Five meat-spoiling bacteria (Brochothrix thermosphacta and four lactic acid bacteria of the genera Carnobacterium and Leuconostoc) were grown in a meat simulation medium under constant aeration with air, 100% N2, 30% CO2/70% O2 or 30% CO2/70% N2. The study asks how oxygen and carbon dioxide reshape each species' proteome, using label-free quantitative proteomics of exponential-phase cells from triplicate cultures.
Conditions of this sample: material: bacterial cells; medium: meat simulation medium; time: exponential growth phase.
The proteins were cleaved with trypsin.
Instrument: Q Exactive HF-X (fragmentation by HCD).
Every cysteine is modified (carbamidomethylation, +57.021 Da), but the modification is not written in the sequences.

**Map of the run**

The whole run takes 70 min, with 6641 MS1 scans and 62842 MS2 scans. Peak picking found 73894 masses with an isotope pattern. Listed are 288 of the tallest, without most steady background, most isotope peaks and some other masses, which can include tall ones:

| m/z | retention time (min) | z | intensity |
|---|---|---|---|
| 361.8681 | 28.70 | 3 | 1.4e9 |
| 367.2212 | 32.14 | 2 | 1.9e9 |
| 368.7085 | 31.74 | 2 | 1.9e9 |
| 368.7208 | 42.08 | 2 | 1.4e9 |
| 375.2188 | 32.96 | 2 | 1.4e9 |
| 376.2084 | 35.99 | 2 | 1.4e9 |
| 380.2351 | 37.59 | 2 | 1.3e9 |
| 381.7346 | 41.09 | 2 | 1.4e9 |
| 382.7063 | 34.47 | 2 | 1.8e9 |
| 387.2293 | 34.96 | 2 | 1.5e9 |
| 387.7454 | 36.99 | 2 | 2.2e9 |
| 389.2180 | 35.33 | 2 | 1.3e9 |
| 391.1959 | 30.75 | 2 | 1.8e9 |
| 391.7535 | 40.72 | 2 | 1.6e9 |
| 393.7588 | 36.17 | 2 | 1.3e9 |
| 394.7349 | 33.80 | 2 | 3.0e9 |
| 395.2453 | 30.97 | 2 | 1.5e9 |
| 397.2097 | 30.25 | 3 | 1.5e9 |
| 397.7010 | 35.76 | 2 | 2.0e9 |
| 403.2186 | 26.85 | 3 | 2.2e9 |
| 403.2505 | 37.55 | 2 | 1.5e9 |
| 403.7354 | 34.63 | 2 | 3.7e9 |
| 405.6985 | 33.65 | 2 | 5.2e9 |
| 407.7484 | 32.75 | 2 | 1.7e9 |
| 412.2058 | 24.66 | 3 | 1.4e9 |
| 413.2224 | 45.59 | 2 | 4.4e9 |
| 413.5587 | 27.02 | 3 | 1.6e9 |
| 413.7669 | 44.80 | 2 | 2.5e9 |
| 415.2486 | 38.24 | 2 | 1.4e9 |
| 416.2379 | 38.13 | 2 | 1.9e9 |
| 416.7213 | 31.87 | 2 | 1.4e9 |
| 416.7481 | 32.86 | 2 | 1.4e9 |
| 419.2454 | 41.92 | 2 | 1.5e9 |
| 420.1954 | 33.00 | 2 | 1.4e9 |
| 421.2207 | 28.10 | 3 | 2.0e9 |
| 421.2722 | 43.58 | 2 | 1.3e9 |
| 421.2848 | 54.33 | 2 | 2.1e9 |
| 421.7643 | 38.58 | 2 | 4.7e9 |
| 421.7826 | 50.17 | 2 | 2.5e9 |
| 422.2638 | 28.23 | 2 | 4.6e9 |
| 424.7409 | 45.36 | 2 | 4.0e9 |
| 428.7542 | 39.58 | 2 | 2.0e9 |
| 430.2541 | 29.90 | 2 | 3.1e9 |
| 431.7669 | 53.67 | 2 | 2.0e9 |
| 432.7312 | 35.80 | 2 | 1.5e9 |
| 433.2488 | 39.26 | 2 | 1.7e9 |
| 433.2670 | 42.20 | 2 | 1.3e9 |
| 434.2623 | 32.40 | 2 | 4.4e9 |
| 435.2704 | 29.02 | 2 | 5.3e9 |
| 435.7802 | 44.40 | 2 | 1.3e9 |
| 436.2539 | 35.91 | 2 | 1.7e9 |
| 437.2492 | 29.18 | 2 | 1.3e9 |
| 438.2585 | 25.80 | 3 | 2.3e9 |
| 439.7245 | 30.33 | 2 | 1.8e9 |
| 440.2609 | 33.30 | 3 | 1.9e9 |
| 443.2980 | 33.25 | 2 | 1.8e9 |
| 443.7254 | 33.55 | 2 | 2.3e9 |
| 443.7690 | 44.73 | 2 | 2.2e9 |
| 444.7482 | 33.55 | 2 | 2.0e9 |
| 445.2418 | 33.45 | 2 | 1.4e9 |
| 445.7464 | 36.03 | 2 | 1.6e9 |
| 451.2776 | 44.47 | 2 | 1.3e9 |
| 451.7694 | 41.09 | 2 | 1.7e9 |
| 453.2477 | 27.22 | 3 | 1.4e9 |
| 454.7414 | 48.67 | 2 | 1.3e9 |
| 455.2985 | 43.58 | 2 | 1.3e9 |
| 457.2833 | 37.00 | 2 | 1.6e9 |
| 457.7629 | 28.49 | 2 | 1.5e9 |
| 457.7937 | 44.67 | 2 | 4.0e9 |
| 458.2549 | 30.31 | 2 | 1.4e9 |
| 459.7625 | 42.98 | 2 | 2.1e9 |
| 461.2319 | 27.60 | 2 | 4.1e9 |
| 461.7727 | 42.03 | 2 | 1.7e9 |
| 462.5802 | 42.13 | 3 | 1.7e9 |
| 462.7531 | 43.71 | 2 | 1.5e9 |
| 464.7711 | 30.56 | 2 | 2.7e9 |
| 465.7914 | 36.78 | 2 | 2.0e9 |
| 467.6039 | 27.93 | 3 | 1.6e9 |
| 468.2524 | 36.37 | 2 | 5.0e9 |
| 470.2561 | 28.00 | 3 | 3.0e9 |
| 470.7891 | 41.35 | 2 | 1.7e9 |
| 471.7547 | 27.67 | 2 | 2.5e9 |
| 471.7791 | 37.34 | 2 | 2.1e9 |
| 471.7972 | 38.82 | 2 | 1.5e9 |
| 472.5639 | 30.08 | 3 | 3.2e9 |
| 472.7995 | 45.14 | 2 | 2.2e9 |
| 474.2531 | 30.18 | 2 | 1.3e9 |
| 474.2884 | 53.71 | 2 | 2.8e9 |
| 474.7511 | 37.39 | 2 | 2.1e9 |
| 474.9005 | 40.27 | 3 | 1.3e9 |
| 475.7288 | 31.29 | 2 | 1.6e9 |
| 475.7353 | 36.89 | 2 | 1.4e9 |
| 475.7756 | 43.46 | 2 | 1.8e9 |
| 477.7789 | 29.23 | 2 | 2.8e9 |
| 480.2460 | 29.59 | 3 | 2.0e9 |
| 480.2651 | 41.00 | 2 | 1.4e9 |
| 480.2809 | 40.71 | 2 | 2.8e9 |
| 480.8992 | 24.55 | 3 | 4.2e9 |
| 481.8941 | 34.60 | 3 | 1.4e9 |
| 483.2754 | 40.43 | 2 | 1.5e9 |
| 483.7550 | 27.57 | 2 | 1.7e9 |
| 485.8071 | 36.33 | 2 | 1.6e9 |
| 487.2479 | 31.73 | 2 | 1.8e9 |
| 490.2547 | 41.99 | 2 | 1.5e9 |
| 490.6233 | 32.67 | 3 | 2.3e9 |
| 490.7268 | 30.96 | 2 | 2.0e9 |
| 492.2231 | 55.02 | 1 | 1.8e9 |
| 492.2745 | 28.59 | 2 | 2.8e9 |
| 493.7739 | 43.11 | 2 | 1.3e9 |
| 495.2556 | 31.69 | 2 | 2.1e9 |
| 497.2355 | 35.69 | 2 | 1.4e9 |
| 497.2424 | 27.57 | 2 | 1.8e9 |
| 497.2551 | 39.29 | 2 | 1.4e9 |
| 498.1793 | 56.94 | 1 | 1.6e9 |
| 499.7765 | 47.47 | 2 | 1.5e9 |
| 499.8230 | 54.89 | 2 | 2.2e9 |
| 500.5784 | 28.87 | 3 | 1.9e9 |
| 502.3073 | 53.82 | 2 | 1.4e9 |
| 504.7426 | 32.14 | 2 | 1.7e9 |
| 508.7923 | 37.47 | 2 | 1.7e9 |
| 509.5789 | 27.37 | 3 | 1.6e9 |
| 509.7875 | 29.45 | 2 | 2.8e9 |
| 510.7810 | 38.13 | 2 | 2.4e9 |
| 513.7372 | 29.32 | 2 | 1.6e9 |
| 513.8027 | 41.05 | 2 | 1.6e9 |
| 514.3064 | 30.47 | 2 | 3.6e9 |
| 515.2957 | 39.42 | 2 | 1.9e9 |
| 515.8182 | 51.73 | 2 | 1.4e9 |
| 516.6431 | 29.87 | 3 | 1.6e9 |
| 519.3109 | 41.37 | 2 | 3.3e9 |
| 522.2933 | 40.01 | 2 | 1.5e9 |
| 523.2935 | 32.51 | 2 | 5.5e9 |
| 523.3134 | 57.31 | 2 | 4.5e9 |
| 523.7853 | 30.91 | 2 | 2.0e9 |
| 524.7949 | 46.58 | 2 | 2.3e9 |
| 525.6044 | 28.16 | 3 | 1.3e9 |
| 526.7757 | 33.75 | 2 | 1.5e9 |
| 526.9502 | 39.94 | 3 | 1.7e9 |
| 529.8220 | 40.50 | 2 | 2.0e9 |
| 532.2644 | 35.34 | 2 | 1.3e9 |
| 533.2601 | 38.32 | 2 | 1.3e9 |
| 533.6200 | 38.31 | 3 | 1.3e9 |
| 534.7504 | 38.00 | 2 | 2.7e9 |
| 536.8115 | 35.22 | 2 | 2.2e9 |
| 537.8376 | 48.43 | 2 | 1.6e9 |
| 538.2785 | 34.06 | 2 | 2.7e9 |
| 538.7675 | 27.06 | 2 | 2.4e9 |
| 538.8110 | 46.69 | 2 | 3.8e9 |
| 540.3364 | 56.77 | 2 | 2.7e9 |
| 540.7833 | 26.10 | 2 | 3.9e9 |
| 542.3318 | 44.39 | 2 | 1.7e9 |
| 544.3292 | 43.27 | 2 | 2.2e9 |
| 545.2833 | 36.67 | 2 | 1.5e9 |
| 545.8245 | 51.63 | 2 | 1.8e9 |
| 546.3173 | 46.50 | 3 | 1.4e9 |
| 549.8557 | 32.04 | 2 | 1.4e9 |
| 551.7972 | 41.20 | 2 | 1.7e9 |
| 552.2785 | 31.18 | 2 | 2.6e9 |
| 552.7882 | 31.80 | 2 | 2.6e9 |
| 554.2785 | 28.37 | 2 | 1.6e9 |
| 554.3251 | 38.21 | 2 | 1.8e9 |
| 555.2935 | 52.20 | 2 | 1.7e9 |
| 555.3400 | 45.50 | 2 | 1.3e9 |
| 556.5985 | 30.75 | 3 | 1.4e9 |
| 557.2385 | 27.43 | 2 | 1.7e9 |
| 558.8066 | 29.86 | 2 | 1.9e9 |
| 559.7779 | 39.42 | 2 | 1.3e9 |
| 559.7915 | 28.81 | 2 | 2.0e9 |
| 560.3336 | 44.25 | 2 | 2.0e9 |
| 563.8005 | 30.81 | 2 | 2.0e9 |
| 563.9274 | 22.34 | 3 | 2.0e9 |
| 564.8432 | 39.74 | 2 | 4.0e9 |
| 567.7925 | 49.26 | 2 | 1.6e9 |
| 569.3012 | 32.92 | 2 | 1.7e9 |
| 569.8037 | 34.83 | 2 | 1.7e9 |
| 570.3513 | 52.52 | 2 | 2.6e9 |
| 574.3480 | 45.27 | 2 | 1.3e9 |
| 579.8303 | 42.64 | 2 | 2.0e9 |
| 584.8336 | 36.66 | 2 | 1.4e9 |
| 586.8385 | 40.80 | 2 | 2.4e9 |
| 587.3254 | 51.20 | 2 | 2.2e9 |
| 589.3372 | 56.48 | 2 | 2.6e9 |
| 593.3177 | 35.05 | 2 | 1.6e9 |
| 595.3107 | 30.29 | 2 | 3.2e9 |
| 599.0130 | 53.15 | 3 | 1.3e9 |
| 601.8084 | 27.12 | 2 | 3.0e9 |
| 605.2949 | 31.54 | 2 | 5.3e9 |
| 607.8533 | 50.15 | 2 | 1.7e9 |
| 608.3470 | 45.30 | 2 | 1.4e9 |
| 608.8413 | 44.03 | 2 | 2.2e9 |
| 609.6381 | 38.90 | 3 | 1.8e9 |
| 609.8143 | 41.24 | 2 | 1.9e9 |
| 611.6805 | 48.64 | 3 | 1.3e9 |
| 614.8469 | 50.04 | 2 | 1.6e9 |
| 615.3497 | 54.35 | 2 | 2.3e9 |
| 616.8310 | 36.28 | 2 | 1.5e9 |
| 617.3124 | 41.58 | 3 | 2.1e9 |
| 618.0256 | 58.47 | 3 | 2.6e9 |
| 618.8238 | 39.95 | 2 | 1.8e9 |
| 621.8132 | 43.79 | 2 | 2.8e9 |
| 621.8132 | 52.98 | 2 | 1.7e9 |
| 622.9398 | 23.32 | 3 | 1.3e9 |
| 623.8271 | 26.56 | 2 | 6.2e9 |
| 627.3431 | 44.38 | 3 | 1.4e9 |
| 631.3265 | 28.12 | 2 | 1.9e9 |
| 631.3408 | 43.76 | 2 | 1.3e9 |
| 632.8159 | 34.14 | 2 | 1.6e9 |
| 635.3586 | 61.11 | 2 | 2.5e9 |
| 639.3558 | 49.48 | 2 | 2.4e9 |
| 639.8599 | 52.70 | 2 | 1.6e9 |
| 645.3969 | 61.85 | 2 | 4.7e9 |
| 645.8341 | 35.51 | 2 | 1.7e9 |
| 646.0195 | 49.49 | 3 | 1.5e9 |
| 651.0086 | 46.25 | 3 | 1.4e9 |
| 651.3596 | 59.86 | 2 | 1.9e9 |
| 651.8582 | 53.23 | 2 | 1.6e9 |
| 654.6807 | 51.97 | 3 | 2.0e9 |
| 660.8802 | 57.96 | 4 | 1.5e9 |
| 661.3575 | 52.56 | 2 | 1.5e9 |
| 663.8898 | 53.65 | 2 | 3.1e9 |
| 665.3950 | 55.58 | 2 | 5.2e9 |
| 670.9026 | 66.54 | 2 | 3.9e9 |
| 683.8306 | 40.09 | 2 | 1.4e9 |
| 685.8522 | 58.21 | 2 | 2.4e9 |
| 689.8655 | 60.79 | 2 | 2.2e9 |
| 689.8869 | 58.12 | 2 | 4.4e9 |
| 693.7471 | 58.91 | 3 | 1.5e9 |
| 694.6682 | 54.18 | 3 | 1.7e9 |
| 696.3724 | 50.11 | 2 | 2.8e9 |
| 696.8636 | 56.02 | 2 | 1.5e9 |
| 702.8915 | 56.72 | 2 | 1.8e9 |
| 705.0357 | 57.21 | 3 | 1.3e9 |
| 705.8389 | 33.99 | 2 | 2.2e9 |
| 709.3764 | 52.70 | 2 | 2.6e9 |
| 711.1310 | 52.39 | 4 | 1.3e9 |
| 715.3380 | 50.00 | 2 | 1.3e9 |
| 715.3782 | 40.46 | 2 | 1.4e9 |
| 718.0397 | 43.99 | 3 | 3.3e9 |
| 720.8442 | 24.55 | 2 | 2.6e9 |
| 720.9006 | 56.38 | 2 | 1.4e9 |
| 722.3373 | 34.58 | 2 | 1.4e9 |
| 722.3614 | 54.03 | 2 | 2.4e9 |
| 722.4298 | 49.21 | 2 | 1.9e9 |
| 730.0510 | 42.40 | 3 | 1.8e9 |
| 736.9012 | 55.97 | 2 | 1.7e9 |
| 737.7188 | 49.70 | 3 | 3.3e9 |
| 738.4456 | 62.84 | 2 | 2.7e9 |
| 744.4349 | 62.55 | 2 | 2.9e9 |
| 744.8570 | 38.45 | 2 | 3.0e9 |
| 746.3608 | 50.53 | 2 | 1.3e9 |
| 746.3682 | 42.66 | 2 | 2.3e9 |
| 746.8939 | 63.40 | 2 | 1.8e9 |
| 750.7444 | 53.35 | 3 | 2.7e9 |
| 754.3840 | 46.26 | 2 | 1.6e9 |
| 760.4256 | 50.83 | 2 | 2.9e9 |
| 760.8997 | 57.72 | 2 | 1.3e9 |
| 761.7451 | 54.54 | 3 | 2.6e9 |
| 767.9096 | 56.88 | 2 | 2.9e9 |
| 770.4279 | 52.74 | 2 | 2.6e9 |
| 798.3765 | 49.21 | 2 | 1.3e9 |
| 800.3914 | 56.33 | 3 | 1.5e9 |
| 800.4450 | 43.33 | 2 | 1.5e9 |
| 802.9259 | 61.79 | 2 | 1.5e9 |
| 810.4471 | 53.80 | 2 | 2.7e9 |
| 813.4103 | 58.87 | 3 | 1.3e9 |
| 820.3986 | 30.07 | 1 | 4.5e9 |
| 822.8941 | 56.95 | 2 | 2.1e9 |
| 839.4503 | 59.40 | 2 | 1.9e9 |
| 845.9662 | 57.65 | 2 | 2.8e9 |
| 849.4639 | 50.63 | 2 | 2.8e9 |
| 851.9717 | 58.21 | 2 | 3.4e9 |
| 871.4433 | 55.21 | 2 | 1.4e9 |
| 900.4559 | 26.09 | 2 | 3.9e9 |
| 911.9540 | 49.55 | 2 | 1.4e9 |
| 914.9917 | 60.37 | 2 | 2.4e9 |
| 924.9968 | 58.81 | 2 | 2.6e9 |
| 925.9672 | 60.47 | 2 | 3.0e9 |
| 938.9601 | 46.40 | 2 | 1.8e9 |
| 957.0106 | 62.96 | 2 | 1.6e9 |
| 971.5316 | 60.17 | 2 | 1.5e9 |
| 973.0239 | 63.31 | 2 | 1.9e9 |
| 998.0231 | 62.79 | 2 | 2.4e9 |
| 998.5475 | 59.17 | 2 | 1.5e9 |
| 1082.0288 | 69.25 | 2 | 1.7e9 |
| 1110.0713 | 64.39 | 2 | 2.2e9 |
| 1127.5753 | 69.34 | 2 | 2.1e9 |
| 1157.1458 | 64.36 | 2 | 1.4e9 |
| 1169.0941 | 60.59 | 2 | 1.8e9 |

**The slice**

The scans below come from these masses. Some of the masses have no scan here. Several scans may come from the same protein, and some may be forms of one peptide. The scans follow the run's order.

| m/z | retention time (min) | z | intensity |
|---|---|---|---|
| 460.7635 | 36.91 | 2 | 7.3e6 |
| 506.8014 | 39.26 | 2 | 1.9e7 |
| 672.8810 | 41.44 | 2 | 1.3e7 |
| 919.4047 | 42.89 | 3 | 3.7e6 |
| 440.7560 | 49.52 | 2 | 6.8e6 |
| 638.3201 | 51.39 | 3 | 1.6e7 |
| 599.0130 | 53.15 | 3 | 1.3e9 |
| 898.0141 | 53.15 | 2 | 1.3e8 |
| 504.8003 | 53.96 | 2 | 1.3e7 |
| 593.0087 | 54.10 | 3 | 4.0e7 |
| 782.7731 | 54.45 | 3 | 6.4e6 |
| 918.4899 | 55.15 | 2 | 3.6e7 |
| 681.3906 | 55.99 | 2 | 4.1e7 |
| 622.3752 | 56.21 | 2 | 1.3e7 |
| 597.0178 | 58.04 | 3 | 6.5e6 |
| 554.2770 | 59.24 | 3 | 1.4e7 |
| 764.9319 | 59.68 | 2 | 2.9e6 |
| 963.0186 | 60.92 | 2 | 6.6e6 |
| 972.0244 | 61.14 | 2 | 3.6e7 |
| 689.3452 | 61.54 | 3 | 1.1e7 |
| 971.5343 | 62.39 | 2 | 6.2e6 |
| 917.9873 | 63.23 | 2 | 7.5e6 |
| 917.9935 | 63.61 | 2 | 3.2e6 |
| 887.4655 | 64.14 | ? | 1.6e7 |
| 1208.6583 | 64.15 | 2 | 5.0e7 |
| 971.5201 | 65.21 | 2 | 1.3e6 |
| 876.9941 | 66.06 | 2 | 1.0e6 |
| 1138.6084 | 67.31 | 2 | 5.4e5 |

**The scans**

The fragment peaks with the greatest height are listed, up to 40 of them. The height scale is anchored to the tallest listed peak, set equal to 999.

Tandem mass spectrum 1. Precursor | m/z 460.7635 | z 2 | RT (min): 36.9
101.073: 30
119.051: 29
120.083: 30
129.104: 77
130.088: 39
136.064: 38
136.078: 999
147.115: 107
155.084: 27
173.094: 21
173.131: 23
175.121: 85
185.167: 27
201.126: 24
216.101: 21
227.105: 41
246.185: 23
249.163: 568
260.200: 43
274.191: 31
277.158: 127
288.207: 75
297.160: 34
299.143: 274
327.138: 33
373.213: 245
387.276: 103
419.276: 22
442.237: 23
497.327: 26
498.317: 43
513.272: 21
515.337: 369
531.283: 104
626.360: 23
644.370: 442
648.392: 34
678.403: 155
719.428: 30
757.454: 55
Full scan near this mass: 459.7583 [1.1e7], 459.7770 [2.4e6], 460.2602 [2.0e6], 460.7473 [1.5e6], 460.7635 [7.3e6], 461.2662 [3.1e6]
Proposed sequence: YILASPEK, probability 0.99
What each peak is:
101.073: 30 ?
119.051: 29 ?
120.083: 30 ?
129.104: 77 y1-H2O
130.088: 39 y1-NH3
136.064: 38 ?
136.078: 999 Y immonium
147.115: 107 y1
155.084: 27 ?
173.094: 21 ?
173.131: 23 ?
175.121: 85 ?
185.167: 27 ?
201.126: 24 ?
216.101: 21 ?
227.105: 41 int PE
246.185: 23 ?
249.163: 568 a2
260.200: 43 ?
274.191: 31 ?
277.158: 127 b2
288.207: 75 ?
297.160: 34 ?
299.143: 274 ?
327.138: 33 ?
373.213: 245 y3
387.276: 103 ?
419.276: 22 ?
442.237: 23 y4-H2O
497.327: 26 ?
498.317: 43 ?
513.272: 21 y5-H2O
515.337: 369 ?
531.283: 104 y5
626.360: 23 y6-H2O
644.370: 442 y6
648.392: 34 ?
678.403: 155 ?
719.428: 30 ?
757.454: 55 y7

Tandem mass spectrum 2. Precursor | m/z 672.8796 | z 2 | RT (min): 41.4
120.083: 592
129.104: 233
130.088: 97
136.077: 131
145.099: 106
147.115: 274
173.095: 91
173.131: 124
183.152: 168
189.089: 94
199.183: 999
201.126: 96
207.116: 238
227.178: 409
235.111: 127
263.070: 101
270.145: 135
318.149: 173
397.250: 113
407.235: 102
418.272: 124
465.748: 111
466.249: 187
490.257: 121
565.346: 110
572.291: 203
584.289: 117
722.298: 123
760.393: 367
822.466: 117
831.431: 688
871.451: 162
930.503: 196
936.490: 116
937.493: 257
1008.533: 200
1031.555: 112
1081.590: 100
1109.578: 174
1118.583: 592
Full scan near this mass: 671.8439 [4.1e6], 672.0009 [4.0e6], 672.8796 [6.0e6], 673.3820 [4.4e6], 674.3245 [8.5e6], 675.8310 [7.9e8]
Proposed sequence: LISTVAGNVDVEK, probability 0.99
What each peak is:
120.083: 592 ?
129.104: 233 y1-H2O
130.088: 97 y1-NH3
136.077: 131 ?
145.099: 106 ?
147.115: 274 y1
173.095: 91 ?
173.131: 124 int IS-CO
183.152: 168 ?
189.089: 94 int ST
199.183: 999 a2
201.126: 96 int IS
207.116: 238 ?
227.178: 409 b2
235.111: 127 ?
263.070: 101 ?
270.145: 135 ?
318.149: 173 ?
397.250: 113 b4-H2O
407.235: 102 ?
418.272: 124 ?
465.748: 111 ?
466.249: 187 ?
490.257: 121 y4
565.346: 110 ?
572.291: 203 ?
584.289: 117 ?
722.298: 123 ?
760.393: 367 y7
822.466: 117 ?
831.431: 688 y8
871.451: 162 ?
930.503: 196 y9
936.490: 116 ?
937.493: 257 ?
1008.533: 200 ?
1031.555: 112 y10
1081.590: 100 ?
1109.578: 174 ?
1118.583: 592 y11

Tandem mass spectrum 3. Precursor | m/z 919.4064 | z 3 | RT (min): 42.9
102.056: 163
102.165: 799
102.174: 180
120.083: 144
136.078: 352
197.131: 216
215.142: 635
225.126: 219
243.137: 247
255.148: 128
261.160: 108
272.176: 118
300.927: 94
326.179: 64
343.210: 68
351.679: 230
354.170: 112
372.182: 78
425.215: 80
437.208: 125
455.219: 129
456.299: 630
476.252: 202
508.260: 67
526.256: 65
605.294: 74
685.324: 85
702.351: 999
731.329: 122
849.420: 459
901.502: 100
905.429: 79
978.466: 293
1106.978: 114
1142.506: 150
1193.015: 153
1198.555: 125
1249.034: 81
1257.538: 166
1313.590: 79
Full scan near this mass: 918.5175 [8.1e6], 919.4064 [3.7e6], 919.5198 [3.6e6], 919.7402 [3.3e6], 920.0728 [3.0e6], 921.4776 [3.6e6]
Proposed sequence: ELETASDVHGESGMDGYEFPESQNK, probability 0.90
What each peak is:
102.056: 163 a1
102.165: 799 ?
102.174: 180 ?
120.083: 144 F immonium
136.078: 352 Y immonium
197.131: 216 ?
215.142: 635 a2
225.126: 219 b2-H2O
243.137: 247 b2
255.148: 128 ?
261.160: 108 y2
272.176: 118 ?
300.927: 94 ?
326.179: 64 ?
343.210: 68 ?
351.679: 230 y6^2
354.170: 112 b3-H2O
372.182: 78 b3
425.215: 80 y7^2
437.208: 125 ?
455.219: 129 b4-H2O
456.299: 630 ?
476.252: 202 y4
508.260: 67 ?
526.256: 65 b5-H2O
605.294: 74 y5
685.324: 85 y6-NH3
702.351: 999 y6
731.329: 122 ?
849.420: 459 y7
901.502: 100 ?
905.429: 79 ?
978.466: 293 y8
1106.978: 114 y20^2
1142.506: 150 ?
1193.015: 153 y22^2
1198.555: 125 y10
1249.034: 81 y23-NH3^2
1257.538: 166 y23^2
1313.590: 79 y11

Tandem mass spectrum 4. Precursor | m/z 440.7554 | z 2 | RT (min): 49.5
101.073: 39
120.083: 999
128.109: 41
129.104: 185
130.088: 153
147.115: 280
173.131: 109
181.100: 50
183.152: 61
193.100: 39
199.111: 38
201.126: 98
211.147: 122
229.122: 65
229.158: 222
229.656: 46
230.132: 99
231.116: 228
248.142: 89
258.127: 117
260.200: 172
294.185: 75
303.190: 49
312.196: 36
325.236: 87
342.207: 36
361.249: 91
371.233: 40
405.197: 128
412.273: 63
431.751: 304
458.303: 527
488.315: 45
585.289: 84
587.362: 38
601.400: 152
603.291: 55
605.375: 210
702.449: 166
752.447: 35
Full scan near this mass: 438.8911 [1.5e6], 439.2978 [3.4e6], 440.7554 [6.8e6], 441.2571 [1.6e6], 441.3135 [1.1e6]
Proposed sequence: unassigned

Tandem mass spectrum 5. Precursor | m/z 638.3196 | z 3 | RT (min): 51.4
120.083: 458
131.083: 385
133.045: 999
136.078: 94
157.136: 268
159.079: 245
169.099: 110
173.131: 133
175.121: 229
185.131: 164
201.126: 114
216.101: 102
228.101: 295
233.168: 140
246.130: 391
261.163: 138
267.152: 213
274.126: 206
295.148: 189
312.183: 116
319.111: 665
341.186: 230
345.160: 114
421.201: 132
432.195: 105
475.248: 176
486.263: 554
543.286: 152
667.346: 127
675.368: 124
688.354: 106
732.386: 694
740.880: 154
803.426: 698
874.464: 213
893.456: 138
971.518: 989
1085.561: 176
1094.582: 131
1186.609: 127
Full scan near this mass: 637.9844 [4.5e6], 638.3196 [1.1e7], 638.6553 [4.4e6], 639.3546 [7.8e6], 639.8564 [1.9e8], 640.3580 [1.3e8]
Proposed sequence: no confident match

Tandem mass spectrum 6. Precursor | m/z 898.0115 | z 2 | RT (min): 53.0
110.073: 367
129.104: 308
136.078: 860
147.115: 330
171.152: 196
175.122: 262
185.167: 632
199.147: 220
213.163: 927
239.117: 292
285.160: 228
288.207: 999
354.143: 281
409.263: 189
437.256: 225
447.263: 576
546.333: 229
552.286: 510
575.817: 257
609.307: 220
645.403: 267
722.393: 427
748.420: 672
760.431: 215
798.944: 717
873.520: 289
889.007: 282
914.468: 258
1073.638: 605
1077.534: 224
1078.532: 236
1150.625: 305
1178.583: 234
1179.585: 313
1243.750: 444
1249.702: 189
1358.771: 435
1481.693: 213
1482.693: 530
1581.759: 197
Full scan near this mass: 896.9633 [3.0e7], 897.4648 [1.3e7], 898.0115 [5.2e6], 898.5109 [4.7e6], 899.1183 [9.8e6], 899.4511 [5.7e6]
Proposed sequence: VVTHDGITVLDVVSNVK, probability 0.99
What each peak is:
110.073: 367 H immonium
129.104: 308 y1-H2O
136.078: 860 ?
147.115: 330 y1
171.152: 196 a2
175.122: 262 ?
185.167: 632 int VL-CO
199.147: 220 b2
213.163: 927 int VL
239.117: 292 int TH
285.160: 228 ?
288.207: 999 ?
354.143: 281 ?
409.263: 189 a4
437.256: 225 b4
447.263: 576 y4
546.333: 229 y5
552.286: 510 b5
575.817: 257 b11^2
609.307: 220 b6
645.403: 267 y6
722.393: 427 b7
748.420: 672 y14^2
760.431: 215 y7
798.944: 717 y15^2
873.520: 289 y8
889.007: 282 parent-H2O^2
914.468: 258 ?
1073.638: 605 y10
1077.534: 224 ?
1078.532: 236 ?
1150.625: 305 b11
1178.583: 234 ?
1179.585: 313 ?
1243.750: 444 y12
1249.702: 189 b12
1358.771: 435 y13
1481.693: 213 ?
1482.693: 530 ?
1581.759: 197 ?

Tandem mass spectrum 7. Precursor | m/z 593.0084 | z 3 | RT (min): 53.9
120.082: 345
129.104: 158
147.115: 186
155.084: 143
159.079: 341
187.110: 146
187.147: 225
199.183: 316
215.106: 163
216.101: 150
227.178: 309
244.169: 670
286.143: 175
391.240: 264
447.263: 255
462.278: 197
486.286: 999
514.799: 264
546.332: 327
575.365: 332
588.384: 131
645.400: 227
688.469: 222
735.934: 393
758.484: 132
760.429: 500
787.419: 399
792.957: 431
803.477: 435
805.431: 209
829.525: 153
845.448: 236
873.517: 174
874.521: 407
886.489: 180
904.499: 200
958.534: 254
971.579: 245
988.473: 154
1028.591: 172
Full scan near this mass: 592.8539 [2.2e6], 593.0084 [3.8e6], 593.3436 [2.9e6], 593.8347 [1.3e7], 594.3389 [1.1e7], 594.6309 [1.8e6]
Proposed sequence: VVTHD[-18.0106]GITVLDVVSNVK, probability 0.15 or VVT[-18.0106]HDGITVLDVVSNVK, probability 0.10 or VVTHDGIT[-18.0106]VLDVVSNVK, probability 0.10
What each peak is under the best match:
120.082: 345 ?
129.104: 158 y1-H2O
147.115: 186 y1
155.084: 143 ?
159.079: 341 ?
187.110: 146 ?
187.147: 225 ?
199.183: 316 ?
215.106: 163 ?
216.101: 150 ?
227.178: 309 ?
244.169: 670 ?
286.143: 175 ?
391.240: 264 ?
447.263: 255 y4
462.278: 197 ?
486.286: 999 ?
514.799: 264 ?
546.332: 327 y5
575.365: 332 ?
588.384: 131 ?
645.400: 227 y6
688.469: 222 ?
735.934: 393 ?
758.484: 132 ?
760.429: 500 y7
787.419: 399 b8-H2O
792.957: 431 ?
803.477: 435 ?
805.431: 209 b8
829.525: 153 ?
845.448: 236 ?
873.517: 174 y8
874.521: 407 ?
886.489: 180 b9-H2O
904.499: 200 b9
958.534: 254 ?
971.579: 245 ?
988.473: 154 ?
1028.591: 172 ?

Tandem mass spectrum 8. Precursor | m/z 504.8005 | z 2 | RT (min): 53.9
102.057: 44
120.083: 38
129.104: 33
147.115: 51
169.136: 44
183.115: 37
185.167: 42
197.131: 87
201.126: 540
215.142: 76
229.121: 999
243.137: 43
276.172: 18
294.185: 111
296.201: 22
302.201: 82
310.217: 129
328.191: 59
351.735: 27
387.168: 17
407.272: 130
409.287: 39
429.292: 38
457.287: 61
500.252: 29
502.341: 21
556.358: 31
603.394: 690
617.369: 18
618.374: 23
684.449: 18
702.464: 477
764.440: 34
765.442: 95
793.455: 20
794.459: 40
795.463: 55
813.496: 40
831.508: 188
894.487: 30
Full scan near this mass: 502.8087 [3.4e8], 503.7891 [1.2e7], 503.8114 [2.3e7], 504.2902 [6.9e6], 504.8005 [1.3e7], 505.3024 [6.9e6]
Proposed sequence: none found

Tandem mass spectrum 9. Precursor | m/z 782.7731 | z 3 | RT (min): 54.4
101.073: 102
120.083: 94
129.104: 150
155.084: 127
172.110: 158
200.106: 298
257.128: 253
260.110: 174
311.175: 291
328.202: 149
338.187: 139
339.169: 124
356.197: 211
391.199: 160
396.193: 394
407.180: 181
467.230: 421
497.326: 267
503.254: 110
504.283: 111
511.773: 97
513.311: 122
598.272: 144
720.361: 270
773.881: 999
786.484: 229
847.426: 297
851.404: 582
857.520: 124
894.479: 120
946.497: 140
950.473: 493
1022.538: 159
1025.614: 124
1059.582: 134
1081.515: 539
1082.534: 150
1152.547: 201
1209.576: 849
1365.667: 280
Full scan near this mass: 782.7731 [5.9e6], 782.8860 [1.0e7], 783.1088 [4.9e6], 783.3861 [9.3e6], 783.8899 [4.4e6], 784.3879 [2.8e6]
Proposed sequence: TQLTHAEIQLEGPAAGAVIADLK, probability 0.90
What each peak is:
101.073: 102 Q immonium
120.083: 94 ?
129.104: 150 y1-H2O
155.084: 127 ?
172.110: 158 ?
200.106: 298 ?
257.128: 253 ?
260.110: 174 ?
311.175: 291 ?
328.202: 149 ?
338.187: 139 ?
339.169: 124 ?
356.197: 211 ?
391.199: 160 b7^2
396.193: 394 ?
407.180: 181 ?
467.230: 421 ?
497.326: 267 ?
503.254: 110 b9-NH3^2
504.283: 111 ?
511.773: 97 b9^2
513.311: 122 y11^2
598.272: 144 ?
720.361: 270 ?
773.881: 999 ?
786.484: 229 y8
847.426: 297 ?
851.404: 582 ?
857.520: 124 y9
894.479: 120 b8
946.497: 140 ?
950.473: 493 ?
1022.538: 159 b9
1025.614: 124 y11
1059.582: 134 ?
1081.515: 539 ?
1082.534: 150 ?
1152.547: 201 ?
1209.576: 849 ?
1365.667: 280 ?
Likely also present: QAGVGAMVMSEISER (2+, m/z 782.88): b2 200.106, b3 257.128, b4 356.197, y4 504.283, y6 720.361, y7 851.404, y8 950.473, y9 1081.515, y10 1152.547, y11 1209.576, y13 1365.667

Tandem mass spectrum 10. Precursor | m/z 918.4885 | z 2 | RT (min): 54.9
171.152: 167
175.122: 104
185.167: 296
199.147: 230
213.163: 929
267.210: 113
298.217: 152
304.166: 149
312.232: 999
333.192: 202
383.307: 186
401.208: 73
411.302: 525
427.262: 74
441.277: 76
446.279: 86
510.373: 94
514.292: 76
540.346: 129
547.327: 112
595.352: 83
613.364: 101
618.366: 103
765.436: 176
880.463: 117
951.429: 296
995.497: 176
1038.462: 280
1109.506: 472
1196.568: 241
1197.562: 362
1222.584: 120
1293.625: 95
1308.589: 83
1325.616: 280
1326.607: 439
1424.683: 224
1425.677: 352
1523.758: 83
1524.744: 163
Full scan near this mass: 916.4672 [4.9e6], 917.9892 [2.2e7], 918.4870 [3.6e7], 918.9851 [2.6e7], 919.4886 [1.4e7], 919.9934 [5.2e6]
Proposed sequence: VLVVVESDN[+0.9840]DFATLSAR, probability 0.99
What each peak is:
171.152: 167 int VV-CO
175.122: 104 y1
185.167: 296 a2
199.147: 230 int VV
213.163: 929 b2
267.210: 113 ?
298.217: 152 int VVV
304.166: 149 ?
312.232: 999 b3
333.192: 202 y3
383.307: 186 a4
401.208: 73 ?
411.302: 525 b4
427.262: 74 int VVVE
441.277: 76 ?
446.279: 86 y4
510.373: 94 b5
514.292: 76 ?
540.346: 129 ?
547.327: 112 y5
595.352: 83 ?
613.364: 101 ?
618.366: 103 y6
765.436: 176 y7
880.463: 117 y8
951.429: 296 ?
995.497: 176 y9
1038.462: 280 ?
1109.506: 472 ?
1196.568: 241 ?
1197.562: 362 y11
1222.584: 120 ?
1293.625: 95 ?
1308.589: 83 y12-H2O
1325.616: 280 ?
1326.607: 439 y12
1424.683: 224 ?
1425.677: 352 y13
1523.758: 83 ?
1524.744: 163 y14

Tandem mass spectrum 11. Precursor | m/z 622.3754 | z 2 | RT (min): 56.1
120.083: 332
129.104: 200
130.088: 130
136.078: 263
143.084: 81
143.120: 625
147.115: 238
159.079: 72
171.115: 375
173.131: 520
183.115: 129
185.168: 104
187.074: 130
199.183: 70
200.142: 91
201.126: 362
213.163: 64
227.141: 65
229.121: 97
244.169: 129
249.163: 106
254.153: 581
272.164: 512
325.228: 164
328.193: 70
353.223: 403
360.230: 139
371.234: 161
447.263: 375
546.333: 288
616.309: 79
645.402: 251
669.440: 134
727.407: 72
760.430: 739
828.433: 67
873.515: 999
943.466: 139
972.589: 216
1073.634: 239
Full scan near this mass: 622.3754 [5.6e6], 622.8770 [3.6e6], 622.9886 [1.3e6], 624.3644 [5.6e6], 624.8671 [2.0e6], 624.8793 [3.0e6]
Compared with scan 6, this peptide measures about 551.27 Da lighter. Shared peaks include that scan's y1, y4, y5, y6, y7, y8 and y10. Moved by the same mass: scan 6's b7 to 171.115 (b2 here).
Proposed sequence: GITVLDVVSNVK, probability 0.99
What each peak is:
120.083: 332 ?
129.104: 200 y1-H2O
130.088: 130 y1-NH3
136.078: 263 ?
143.084: 81 ?
143.120: 625 a2
147.115: 238 y1
159.079: 72 ?
171.115: 375 b2
173.131: 520 int TV-CO
183.115: 129 int TV-H2O
185.168: 104 int VL-CO
187.074: 130 ?
199.183: 70 ?
200.142: 91 ?
201.126: 362 int TV
213.163: 64 int VL
227.141: 65 ?
229.121: 97 int LD
244.169: 129 a3
249.163: 106 ?
254.153: 581 b3-H2O
272.164: 512 b3
325.228: 164 ?
328.193: 70 int VLD
353.223: 403 b4-H2O
360.230: 139 y3
371.234: 161 b4
447.263: 375 y4
546.333: 288 y5
616.309: 79 ?
645.402: 251 y6
669.440: 134 ?
727.407: 72 ?
760.430: 739 y7
828.433: 67 ?
873.515: 999 y8
943.466: 139 ?
972.589: 216 y9
1073.634: 239 y10

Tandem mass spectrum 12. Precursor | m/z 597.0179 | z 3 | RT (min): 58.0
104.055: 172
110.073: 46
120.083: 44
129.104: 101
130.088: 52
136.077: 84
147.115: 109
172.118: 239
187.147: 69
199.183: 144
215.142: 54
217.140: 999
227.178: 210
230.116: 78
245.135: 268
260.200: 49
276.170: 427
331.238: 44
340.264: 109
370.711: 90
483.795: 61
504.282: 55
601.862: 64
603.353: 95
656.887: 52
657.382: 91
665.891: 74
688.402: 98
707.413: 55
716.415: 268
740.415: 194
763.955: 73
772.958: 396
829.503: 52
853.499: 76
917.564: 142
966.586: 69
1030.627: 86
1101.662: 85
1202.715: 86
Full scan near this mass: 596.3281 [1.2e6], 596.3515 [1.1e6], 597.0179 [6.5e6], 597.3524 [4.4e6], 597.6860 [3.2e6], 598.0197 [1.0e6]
Proposed sequence: MILTQTALTKVEEALK, probability 0.99
What each peak is:
104.055: 172 M immonium
110.073: 46 ?
120.083: 44 ?
129.104: 101 y1-H2O
130.088: 52 y1-NH3
136.077: 84 ?
147.115: 109 y1
172.118: 239 ?
187.147: 69 int LT-CO
199.183: 144 int IL-CO
215.142: 54 int LT
217.140: 999 a2
227.178: 210 int IL
230.116: 78 int TQ
245.135: 268 b2
260.200: 49 y2
276.170: 427 ?
331.238: 44 y3
340.264: 109 ?
370.711: 90 ?
483.795: 61 ?
504.282: 55 ?
601.862: 64 y11^2
603.353: 95 ?
656.887: 52 y12-H2O^2
657.382: 91 y12-NH3^2
665.891: 74 y12^2
688.402: 98 y6
707.413: 55 y13-H2O^2
716.415: 268 y13^2
740.415: 194 ?
763.955: 73 y14-H2O^2
772.958: 396 y14^2
829.503: 52 y15^2
853.499: 76 ?
917.564: 142 ?
966.586: 69 ?
1030.627: 86 y9
1101.662: 85 y10
1202.715: 86 y11

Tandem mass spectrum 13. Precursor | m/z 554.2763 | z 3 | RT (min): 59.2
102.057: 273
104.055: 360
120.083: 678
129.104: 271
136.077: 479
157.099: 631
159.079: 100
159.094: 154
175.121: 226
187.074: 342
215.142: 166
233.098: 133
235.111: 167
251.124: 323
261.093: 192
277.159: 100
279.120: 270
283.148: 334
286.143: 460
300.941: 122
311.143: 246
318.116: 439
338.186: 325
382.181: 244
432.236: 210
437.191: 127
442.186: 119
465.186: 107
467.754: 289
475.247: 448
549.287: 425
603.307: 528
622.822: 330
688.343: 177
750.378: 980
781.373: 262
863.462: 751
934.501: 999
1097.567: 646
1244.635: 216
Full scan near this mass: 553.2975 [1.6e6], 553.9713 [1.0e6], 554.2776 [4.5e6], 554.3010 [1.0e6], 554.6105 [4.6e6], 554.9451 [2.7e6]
Proposed sequence: VGEMFYALFQHYR, probability 0.99
What each peak is:
102.057: 273 E immonium
104.055: 360 M immonium
120.083: 678 F immonium
129.104: 271 a2
136.077: 479 Y immonium
157.099: 631 b2
159.079: 100 int GE-CO
159.094: 154 ?
175.121: 226 y1
187.074: 342 int GE
215.142: 166 ?
233.098: 133 int EM-CO
235.111: 167 int YA
251.124: 323 int MF-CO
261.093: 192 int EM
277.159: 100 ?
279.120: 270 int MF
283.148: 334 int FY-CO
286.143: 460 b3
300.941: 122 ?
311.143: 246 int FY
318.116: 439 int GEM
338.186: 325 y2
382.181: 244 int FYA
432.236: 210 y6^2
437.191: 127 ?
442.186: 119 int MFY
465.186: 107 int GEMF
467.754: 289 y7^2
475.247: 448 y3
549.287: 425 y8^2
603.307: 528 y4
622.822: 330 y9^2
688.343: 177 y10^2
750.378: 980 y5
781.373: 262 y12^2
863.462: 751 y6
934.501: 999 y7
1097.567: 646 y8
1244.635: 216 y9

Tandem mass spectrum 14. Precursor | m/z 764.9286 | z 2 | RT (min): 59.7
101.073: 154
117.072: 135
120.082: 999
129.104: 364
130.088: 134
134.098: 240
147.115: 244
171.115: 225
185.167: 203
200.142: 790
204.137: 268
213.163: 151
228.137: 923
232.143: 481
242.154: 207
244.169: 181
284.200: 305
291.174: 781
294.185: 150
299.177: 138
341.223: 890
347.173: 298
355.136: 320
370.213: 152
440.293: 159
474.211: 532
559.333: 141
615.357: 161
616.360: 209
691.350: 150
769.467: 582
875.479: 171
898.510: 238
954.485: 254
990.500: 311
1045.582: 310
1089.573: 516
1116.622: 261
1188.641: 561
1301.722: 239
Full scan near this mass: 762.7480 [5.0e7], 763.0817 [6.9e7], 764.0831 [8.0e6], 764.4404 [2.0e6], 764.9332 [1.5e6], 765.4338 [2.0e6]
Proposed sequence: NLIVVDALNFDAPK, probability 0.99
What each peak is:
101.073: 154 ?
117.072: 135 ?
120.082: 999 F immonium
129.104: 364 y1-H2O
130.088: 134 y1-NH3
134.098: 240 ?
147.115: 244 y1
171.115: 225 ?
185.167: 203 int IV-CO
200.142: 790 a2
204.137: 268 ?
213.163: 151 int IV
228.137: 923 b2
232.143: 481 ?
242.154: 207 ?
244.169: 181 y2
284.200: 305 ?
291.174: 781 ?
294.185: 150 ?
299.177: 138 int ALN
341.223: 890 b3
347.173: 298 ?
355.136: 320 ?
370.213: 152 ?
440.293: 159 b4
474.211: 532 ?
559.333: 141 ?
615.357: 161 ?
616.360: 209 ?
691.350: 150 y6
769.467: 582 ?
875.479: 171 y8
898.510: 238 ?
954.485: 254 ?
990.500: 311 y9
1045.582: 310 ?
1089.573: 516 y10
1116.622: 261 ?
1188.641: 561 y11
1301.722: 239 y12

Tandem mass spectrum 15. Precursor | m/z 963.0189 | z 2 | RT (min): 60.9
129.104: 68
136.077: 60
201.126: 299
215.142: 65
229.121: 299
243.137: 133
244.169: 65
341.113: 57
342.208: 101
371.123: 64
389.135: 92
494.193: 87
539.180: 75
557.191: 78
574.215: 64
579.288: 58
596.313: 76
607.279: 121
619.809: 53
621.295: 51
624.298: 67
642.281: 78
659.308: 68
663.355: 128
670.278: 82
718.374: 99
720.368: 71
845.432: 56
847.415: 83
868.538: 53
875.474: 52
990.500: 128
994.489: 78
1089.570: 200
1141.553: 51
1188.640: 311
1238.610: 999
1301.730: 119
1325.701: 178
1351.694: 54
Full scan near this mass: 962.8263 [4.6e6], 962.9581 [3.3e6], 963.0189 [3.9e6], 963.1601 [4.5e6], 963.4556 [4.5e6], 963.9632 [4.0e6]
Proposed sequence: VAEN[-17.0265]NLIVVDALNFDAPK, probability 0.20 or VAENN[-17.0265]LIVVDALNFDAPK, probability 0.20
What each peak is under the best match:
129.104: 68 y1-H2O
136.077: 60 ?
201.126: 299 ?
215.142: 65 ?
229.121: 299 ?
243.137: 133 ?
244.169: 65 y2
341.113: 57 int EN[-17.0265]N
342.208: 101 ?
371.123: 64 ?
389.135: 92 ?
494.193: 87 b5-NH3
539.180: 75 ?
557.191: 78 ?
574.215: 64 ?
579.288: 58 ?
596.313: 76 ?
607.279: 121 b6-NH3
619.809: 53 ?
621.295: 51 ?
624.298: 67 ?
642.281: 78 ?
659.308: 68 ?
663.355: 128 ?
670.278: 82 ?
718.374: 99 ?
720.368: 71 b7-NH3
845.432: 56 ?
847.415: 83 ?
868.538: 53 ?
875.474: 52 y8
990.500: 128 y9
994.489: 78 ?
1089.570: 200 y10
1141.553: 51 ?
1188.640: 311 y11
1238.610: 999 ?
1301.730: 119 y12
1325.701: 178 ?
1351.694: 54 ?

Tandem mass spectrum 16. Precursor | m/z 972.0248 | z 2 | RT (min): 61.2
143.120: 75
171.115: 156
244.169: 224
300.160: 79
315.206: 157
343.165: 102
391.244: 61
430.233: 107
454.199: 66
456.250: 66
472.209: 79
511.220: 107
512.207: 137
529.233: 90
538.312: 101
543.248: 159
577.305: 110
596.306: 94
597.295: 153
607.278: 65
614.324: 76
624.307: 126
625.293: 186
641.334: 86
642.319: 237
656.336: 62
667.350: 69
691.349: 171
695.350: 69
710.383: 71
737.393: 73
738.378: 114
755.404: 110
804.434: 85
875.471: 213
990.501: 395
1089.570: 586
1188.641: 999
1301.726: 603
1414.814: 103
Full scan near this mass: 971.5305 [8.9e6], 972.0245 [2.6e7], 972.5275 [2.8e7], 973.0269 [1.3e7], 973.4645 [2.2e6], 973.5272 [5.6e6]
Compared with scan 14, the neutral mass is about 414.19 Da heavier. The peaks in common include that scan's y2, y6, y8, y9, y10, y11 and y12. Shifted by that mass: that scan's b2 to 642.319 (b6 here), b3 to 755.404 (b7 here).
Proposed sequence: VAEN[+0.9840]NLIVVDALNFDAPK, probability 0.75 or VAENN[+0.9840]LIVVDALNFDAPK, probability 0.25
What each peak is under the best match:
143.120: 75 a2
171.115: 156 b2
244.169: 224 y2
300.160: 79 b3
315.206: 157 y3
343.165: 102 int N[+0.9840]NL
391.244: 61 ?
430.233: 107 y4
454.199: 66 ?
456.250: 66 int N[+0.9840]NLI
472.209: 79 int EN[+0.9840]NL
511.220: 107 b5-H2O
512.207: 137 b5-NH3
529.233: 90 b5
538.312: 101 ?
543.248: 159 ?
577.305: 110 y5
596.306: 94 ?
597.295: 153 ?
607.278: 65 ?
614.324: 76 a6
624.307: 126 b6-H2O
625.293: 186 b6-NH3
641.334: 86 ?
642.319: 237 b6
656.336: 62 ?
667.350: 69 ?
691.349: 171 y6
695.350: 69 ?
710.383: 71 ?
737.393: 73 b7-H2O
738.378: 114 b7-NH3
755.404: 110 b7
804.434: 85 y7
875.471: 213 y8
990.501: 395 y9
1089.570: 586 y10
1188.641: 999 y11
1301.726: 603 y12
1414.814: 103 y13

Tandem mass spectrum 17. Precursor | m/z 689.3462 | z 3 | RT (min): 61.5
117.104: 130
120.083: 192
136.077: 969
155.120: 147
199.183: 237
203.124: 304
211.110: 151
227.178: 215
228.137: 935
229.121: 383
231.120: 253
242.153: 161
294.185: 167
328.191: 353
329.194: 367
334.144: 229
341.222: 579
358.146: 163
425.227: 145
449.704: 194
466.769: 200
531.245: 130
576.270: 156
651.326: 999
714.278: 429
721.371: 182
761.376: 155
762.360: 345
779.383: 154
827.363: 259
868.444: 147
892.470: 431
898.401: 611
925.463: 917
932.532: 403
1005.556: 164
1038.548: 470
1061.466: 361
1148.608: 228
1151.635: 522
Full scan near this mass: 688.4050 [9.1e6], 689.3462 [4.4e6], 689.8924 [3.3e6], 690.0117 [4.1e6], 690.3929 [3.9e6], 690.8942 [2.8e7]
Proposed sequence: MHDVCAIAYLLQPEMFK, probability 0.99
What each peak is:
117.104: 130 ?
120.083: 192 F immonium
136.077: 969 Y immonium
155.120: 147 ?
199.183: 237 int LL-CO
203.124: 304 ?
211.110: 151 ?
227.178: 215 int LL
228.137: 935 ?
229.121: 383 ?
231.120: 253 ?
242.153: 161 int LQ
294.185: 167 y2
328.191: 353 ?
329.194: 367 ?
334.144: 229 ?
341.222: 579 ?
358.146: 163 int PEM
425.227: 145 y3
449.704: 194 b8^2
466.769: 200 ?
531.245: 130 ?
576.270: 156 ?
651.326: 999 y5
714.278: 429 b6
721.371: 182 ?
761.376: 155 y6-H2O
762.360: 345 y6-NH3
779.383: 154 y6
827.363: 259 b7
868.444: 147 ?
892.470: 431 y7
898.401: 611 b8
925.463: 917 ?
932.532: 403 ?
1005.556: 164 y8
1038.548: 470 ?
1061.466: 361 b9
1148.608: 228 ?
1151.635: 522 ?
Likely also present: VQLIGFGNFEVR (2+, m/z 689.89): b2 228.137, b3 341.222, y6 721.371, y7 868.444, y8 925.463, y9 1038.548, y10 1151.635

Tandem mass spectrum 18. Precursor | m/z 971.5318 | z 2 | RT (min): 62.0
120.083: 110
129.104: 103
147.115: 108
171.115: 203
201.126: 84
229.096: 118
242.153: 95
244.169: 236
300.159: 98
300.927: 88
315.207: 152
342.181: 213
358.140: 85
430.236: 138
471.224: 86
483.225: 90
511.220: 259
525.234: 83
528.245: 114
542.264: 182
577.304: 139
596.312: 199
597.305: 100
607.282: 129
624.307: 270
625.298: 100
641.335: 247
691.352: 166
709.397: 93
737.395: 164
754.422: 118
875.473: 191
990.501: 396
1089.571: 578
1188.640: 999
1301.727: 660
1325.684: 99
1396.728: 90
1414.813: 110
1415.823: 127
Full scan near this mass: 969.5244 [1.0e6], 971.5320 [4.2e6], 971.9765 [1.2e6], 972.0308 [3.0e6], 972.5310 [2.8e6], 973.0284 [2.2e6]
Compared with scan 14, the neutral mass is about 413.21 Da heavier. The peaks in common include scan 14's y1, y2, y6, y8, y9, y10, y11 and y12. Moved by the same mass: scan 14's b2 to 641.335 (b6 here), b3 to 754.422 (b7 here).
Proposed sequence: VAENNLIVVDALNFDAPK, probability 0.99
What each peak is:
120.083: 110 F immonium
129.104: 103 y1-H2O
147.115: 108 y1
171.115: 203 b2
201.126: 84 ?
229.096: 118 int NN
242.153: 95 ?
244.169: 236 y2
300.159: 98 b3
300.927: 88 ?
315.207: 152 y3
342.181: 213 int NNL
358.140: 85 int ENN
430.236: 138 y4
471.224: 86 int ENNL
483.225: 90 ?
511.220: 259 b5-NH3
525.234: 83 ?
528.245: 114 b5
542.264: 182 ?
577.304: 139 y5
596.312: 199 ?
597.305: 100 ?
607.282: 129 ?
624.307: 270 b6-NH3
625.298: 100 ?
641.335: 247 b6
691.352: 166 y6
709.397: 93 ?
737.395: 164 b7-NH3
754.422: 118 b7
875.473: 191 y8
990.501: 396 y9
1089.571: 578 y10
1188.640: 999 y11
1301.727: 660 y12
1325.684: 99 ?
1396.728: 90 ?
1414.813: 110 y13
1415.823: 127 y13+i

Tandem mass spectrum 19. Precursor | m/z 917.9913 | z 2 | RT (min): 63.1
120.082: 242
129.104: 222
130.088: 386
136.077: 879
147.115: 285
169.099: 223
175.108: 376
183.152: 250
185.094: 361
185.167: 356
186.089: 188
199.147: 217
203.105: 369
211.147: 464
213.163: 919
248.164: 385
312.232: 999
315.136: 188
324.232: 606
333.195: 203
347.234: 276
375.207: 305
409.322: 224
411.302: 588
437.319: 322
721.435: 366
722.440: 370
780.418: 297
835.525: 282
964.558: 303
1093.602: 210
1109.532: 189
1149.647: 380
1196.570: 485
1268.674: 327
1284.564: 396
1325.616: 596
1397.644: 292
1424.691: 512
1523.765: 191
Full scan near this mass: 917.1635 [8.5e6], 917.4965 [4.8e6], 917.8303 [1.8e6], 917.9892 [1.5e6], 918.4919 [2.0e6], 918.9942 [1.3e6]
Against scan 10, the neutral mass is about 0.99 Da lighter. Recurring here: scan 10's b2, b3, b4 and y3. Moved by the same mass: scan 10's y11 to 1196.570, y12 to 1325.616, y13 to 1424.691, y14 to 1523.765.
Proposed sequence: VLVVVESDNDFATLSAR, probability 0.90
What each peak is:
120.082: 242 F immonium
129.104: 222 ?
130.088: 386 ?
136.077: 879 ?
147.115: 285 ?
169.099: 223 ?
175.108: 376 ?
183.152: 250 ?
185.094: 361 ?
185.167: 356 a2
186.089: 188 ?
199.147: 217 ?
203.105: 369 ?
211.147: 464 ?
213.163: 919 b2
248.164: 385 ?
312.232: 999 b3
315.136: 188 ?
324.232: 606 ?
333.195: 203 y3
347.234: 276 ?
375.207: 305 ?
409.322: 224 ?
411.302: 588 b4
437.319: 322 ?
721.435: 366 ?
722.440: 370 ?
780.418: 297 ?
835.525: 282 ?
964.558: 303 ?
1093.602: 210 ?
1109.532: 189 y10
1149.647: 380 ?
1196.570: 485 y11
1268.674: 327 ?
1284.564: 396 ?
1325.616: 596 y12
1397.644: 292 ?
1424.691: 512 y13
1523.765: 191 y14

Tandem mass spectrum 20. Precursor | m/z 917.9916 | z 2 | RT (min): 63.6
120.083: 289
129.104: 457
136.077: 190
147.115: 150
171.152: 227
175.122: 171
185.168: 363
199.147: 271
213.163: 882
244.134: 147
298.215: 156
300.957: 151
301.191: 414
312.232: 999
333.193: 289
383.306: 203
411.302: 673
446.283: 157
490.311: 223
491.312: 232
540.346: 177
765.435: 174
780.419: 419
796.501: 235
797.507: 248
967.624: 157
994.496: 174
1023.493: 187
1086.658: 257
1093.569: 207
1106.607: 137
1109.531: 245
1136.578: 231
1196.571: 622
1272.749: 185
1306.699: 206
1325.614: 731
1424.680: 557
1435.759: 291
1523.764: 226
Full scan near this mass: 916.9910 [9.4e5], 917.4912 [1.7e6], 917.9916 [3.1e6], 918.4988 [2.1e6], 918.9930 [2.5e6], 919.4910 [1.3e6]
The same precursor as scan 19 and at about the same time. The peaks in common include that scan's b3, b4, y3, y10, y11, y12, y13 and y14.
Proposed sequence: VLVVVESDNDFATLSAR, probability 0.99
What each peak is:
120.083: 289 F immonium
129.104: 457 ?
136.077: 190 ?
147.115: 150 ?
171.152: 227 int VV-CO
175.122: 171 y1
185.168: 363 a2
199.147: 271 int VV
213.163: 882 b2
244.134: 147 ?
298.215: 156 int VVV
300.957: 151 ?
301.191: 414 ?
312.232: 999 b3
333.193: 289 y3
383.306: 203 a4
411.302: 673 b4
446.283: 157 y4
490.311: 223 ?
491.312: 232 ?
540.346: 177 ?
765.435: 174 y7
780.419: 419 ?
796.501: 235 ?
797.507: 248 ?
967.624: 157 ?
994.496: 174 ?
1023.493: 187 ?
1086.658: 257 ?
1093.569: 207 ?
1106.607: 137 ?
1109.531: 245 y10
1136.578: 231 ?
1196.571: 622 y11
1272.749: 185 ?
1306.699: 206 ?
1325.614: 731 y12
1424.680: 557 y13
1435.759: 291 ?
1523.764: 226 y14

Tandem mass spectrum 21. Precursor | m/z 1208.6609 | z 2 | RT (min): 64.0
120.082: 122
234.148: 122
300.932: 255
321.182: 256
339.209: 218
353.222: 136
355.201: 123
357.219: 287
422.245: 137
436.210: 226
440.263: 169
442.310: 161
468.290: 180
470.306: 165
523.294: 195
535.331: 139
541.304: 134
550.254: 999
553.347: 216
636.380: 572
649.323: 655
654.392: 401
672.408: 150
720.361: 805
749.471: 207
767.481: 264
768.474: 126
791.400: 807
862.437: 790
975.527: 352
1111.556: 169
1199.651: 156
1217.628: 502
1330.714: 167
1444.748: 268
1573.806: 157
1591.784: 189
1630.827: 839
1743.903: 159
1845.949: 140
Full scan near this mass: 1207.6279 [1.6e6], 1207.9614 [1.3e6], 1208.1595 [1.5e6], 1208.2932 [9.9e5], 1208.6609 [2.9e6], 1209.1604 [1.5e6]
Proposed sequence: unidentified

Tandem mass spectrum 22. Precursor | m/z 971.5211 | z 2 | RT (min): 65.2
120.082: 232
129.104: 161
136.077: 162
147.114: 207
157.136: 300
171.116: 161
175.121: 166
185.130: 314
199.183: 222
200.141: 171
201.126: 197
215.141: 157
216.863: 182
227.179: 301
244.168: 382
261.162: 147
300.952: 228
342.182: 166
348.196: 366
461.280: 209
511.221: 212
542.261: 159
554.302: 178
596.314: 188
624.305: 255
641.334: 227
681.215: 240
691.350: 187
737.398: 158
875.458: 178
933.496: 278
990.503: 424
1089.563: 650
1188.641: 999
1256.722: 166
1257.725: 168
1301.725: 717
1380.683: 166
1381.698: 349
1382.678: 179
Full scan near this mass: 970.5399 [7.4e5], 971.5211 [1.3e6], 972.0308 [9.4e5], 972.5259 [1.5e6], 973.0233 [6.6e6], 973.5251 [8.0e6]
Same precursor as scan 18, but 3 min later. Shared peaks include scan 18's b6, y1, y2, y6, y9, y10, y11 and y12.
Proposed sequence: VAENNLIVVDALNFDAPK, probability 0.90
What each peak is:
120.082: 232 F immonium
129.104: 161 y1-H2O
136.077: 162 ?
147.114: 207 y1
157.136: 300 int AL-CO
171.116: 161 b2
175.121: 166 ?
185.130: 314 int AL
199.183: 222 int LI-CO
200.141: 171 ?
201.126: 197 ?
215.141: 157 ?
216.863: 182 ?
227.179: 301 int LI
244.168: 382 y2
261.162: 147 ?
300.952: 228 ?
342.182: 166 int NNL
348.196: 366 ?
461.280: 209 ?
511.221: 212 b5-NH3
542.261: 159 ?
554.302: 178 ?
596.314: 188 ?
624.305: 255 b6-NH3
641.334: 227 b6
681.215: 240 ?
691.350: 187 y6
737.398: 158 b7-NH3
875.458: 178 ?
933.496: 278 ?
990.503: 424 y9
1089.563: 650 y10
1188.641: 999 y11
1256.722: 166 ?
1257.725: 168 ?
1301.725: 717 y12
1380.683: 166 ?
1381.698: 349 ?
1382.678: 179 ?

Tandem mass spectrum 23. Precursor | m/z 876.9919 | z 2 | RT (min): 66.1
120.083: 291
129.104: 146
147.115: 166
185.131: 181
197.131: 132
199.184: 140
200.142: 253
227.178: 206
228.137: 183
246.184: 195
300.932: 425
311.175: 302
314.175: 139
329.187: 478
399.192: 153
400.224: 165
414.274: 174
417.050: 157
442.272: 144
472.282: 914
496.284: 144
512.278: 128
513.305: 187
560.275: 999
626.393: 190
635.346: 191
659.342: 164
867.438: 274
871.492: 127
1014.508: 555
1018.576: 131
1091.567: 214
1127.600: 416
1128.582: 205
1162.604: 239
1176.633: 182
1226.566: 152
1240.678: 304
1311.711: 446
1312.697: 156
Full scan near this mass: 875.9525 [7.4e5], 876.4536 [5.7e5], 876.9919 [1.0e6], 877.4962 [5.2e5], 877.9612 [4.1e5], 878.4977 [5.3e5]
Proposed sequence: LTNIALLFTMYPEVK, probability 0.99
What each peak is:
120.083: 291 F immonium
129.104: 146 y1-H2O
147.115: 166 y1
185.131: 181 int IA
197.131: 132 b2-H2O
199.184: 140 int LL-CO
200.142: 253 int NI-CO
227.178: 206 int LL
228.137: 183 int NI
246.184: 195 y2
300.932: 425 ?
311.175: 302 b3-H2O
314.175: 139 ?
329.187: 478 b3
399.192: 153 ?
400.224: 165 int TNIA
414.274: 174 a4
417.050: 157 ?
442.272: 144 b4
472.282: 914 y4
496.284: 144 b5-NH3
512.278: 128 ?
513.305: 187 b5
560.275: 999 ?
626.393: 190 b6
635.346: 191 y5
659.342: 164 ?
867.438: 274 y7
871.492: 127 ?
1014.508: 555 y8
1018.576: 131 ?
1091.567: 214 ?
1127.600: 416 y9
1128.582: 205 ?
1162.604: 239 ?
1176.633: 182 ?
1226.566: 152 ?
1240.678: 304 y10
1311.711: 446 y11
1312.697: 156 ?

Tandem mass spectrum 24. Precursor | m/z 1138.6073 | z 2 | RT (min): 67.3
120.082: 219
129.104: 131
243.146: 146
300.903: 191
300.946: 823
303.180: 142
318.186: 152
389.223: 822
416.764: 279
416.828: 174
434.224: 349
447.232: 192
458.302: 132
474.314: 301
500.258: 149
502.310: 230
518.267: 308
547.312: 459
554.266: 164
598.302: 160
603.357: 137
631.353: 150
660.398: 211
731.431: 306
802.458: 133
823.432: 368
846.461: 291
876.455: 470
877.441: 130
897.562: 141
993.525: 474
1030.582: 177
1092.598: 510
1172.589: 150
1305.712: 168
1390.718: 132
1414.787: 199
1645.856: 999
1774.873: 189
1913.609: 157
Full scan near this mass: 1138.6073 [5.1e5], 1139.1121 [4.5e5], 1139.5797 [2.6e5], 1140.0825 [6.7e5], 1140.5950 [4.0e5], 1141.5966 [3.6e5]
Proposed sequence: AIFGIEPNENVVFDAIIMQR, probability 0.99
What each peak is:
120.082: 219 F immonium
129.104: 131 ?
243.146: 146 ?
300.903: 191 ?
300.946: 823 ?
303.180: 142 y2
318.186: 152 int IFG
389.223: 822 b4
416.764: 279 ?
416.828: 174 ?
434.224: 349 y3
447.232: 192 int FGIE
458.302: 132 ?
474.314: 301 a5
500.258: 149 ?
502.310: 230 b5
518.267: 308 ?
547.312: 459 y4
554.266: 164 int PNENV
598.302: 160 ?
603.357: 137 a6
631.353: 150 b6
660.398: 211 y5
731.431: 306 y6
802.458: 133 ?
823.432: 368 y14^2
846.461: 291 y7
876.455: 470 ?
877.441: 130 ?
897.562: 141 ?
993.525: 474 y8
1030.582: 177 ?
1092.598: 510 y9
1172.589: 150 ?
1305.712: 168 y11
1390.718: 132 ?
1414.787: 199 ?
1645.856: 999 y14
1774.873: 189 ?
1913.609: 157 ?

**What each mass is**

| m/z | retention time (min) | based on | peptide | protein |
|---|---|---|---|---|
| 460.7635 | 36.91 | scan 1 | YILASPEK | rihC |
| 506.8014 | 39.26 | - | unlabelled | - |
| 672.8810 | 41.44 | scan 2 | LISTVAGNVDVEK | rihC |
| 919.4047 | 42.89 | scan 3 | ELETASDVHGESGMDGYEFPESQNK | rihC |
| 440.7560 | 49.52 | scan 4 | unlabelled | - |
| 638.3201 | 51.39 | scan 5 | unlabelled | - |
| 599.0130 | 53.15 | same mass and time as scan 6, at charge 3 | VVTHDGITVLDVVSNVK | rplD |
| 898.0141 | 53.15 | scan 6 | VVTHDGITVLDVVSNVK | rplD |
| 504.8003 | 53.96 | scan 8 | unlabelled | - |
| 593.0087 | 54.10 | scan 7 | VVTHD[-18.0106]GITVLDVVSNVK (only a guess) | rplD, if the peptide is right |
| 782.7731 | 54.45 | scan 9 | TQLTHAEIQLEGPAAGAVIADLK | rihC |
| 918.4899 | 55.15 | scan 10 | VLVVVESDN[+0.9840]DFATLSAR | rplD |
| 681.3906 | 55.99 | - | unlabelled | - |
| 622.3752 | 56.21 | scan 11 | GITVLDVVSNVK | rplD |
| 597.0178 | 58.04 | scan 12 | MILTQTALTKVEEALK | rplD |
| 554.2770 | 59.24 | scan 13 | VGEMFYALFQHYR | rihC |
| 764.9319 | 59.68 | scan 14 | NLIVVDALNFDAPK | rplD |
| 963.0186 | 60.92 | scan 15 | VAEN[-17.0265]NLIVVDALNFDAPK (only a guess) | rplD, if the peptide is right |
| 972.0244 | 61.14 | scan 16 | VAEN[+0.9840]NLIVVDALNFDAPK (site uncertain) | rplD |
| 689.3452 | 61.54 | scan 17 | MHDVCAIAYLLQPEMFK | rihC |
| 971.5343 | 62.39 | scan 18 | VAENNLIVVDALNFDAPK | rplD |
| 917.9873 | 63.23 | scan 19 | VLVVVESDNDFATLSAR | rplD |
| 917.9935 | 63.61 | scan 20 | VLVVVESDNDFATLSAR | rplD |
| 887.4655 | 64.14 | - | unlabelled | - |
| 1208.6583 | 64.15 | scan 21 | unlabelled | - |
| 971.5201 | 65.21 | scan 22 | VAENNLIVVDALNFDAPK | rplD |
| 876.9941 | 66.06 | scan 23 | LTNIALLFTMYPEVK | rihC |
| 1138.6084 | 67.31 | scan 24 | AIFGIEPNENVVFDAIIMQR | rplD |

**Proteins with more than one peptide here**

- Scans 1, 2, 3, 9, 13, 17 and 23: 7 peptides of Ribonucleoside hydrolase RihC (rihC, A0AAW9K686). These scans cover residues 33-45, 74-98, 111-118, 127-141, 211-223 and 233-272 of its 304 residues.
- Scans 6, 10, 11, 12, 14, 16, 18, 19, 20, 22 and 24: 7 peptides of Large ribosomal subunit protein uL4 (rplD, A0AAW9JW07). These scans cover residues 22-41, 118-135, 152-168 and 175-207 of its 207 residues. Scans 7 and 15 may belong here too.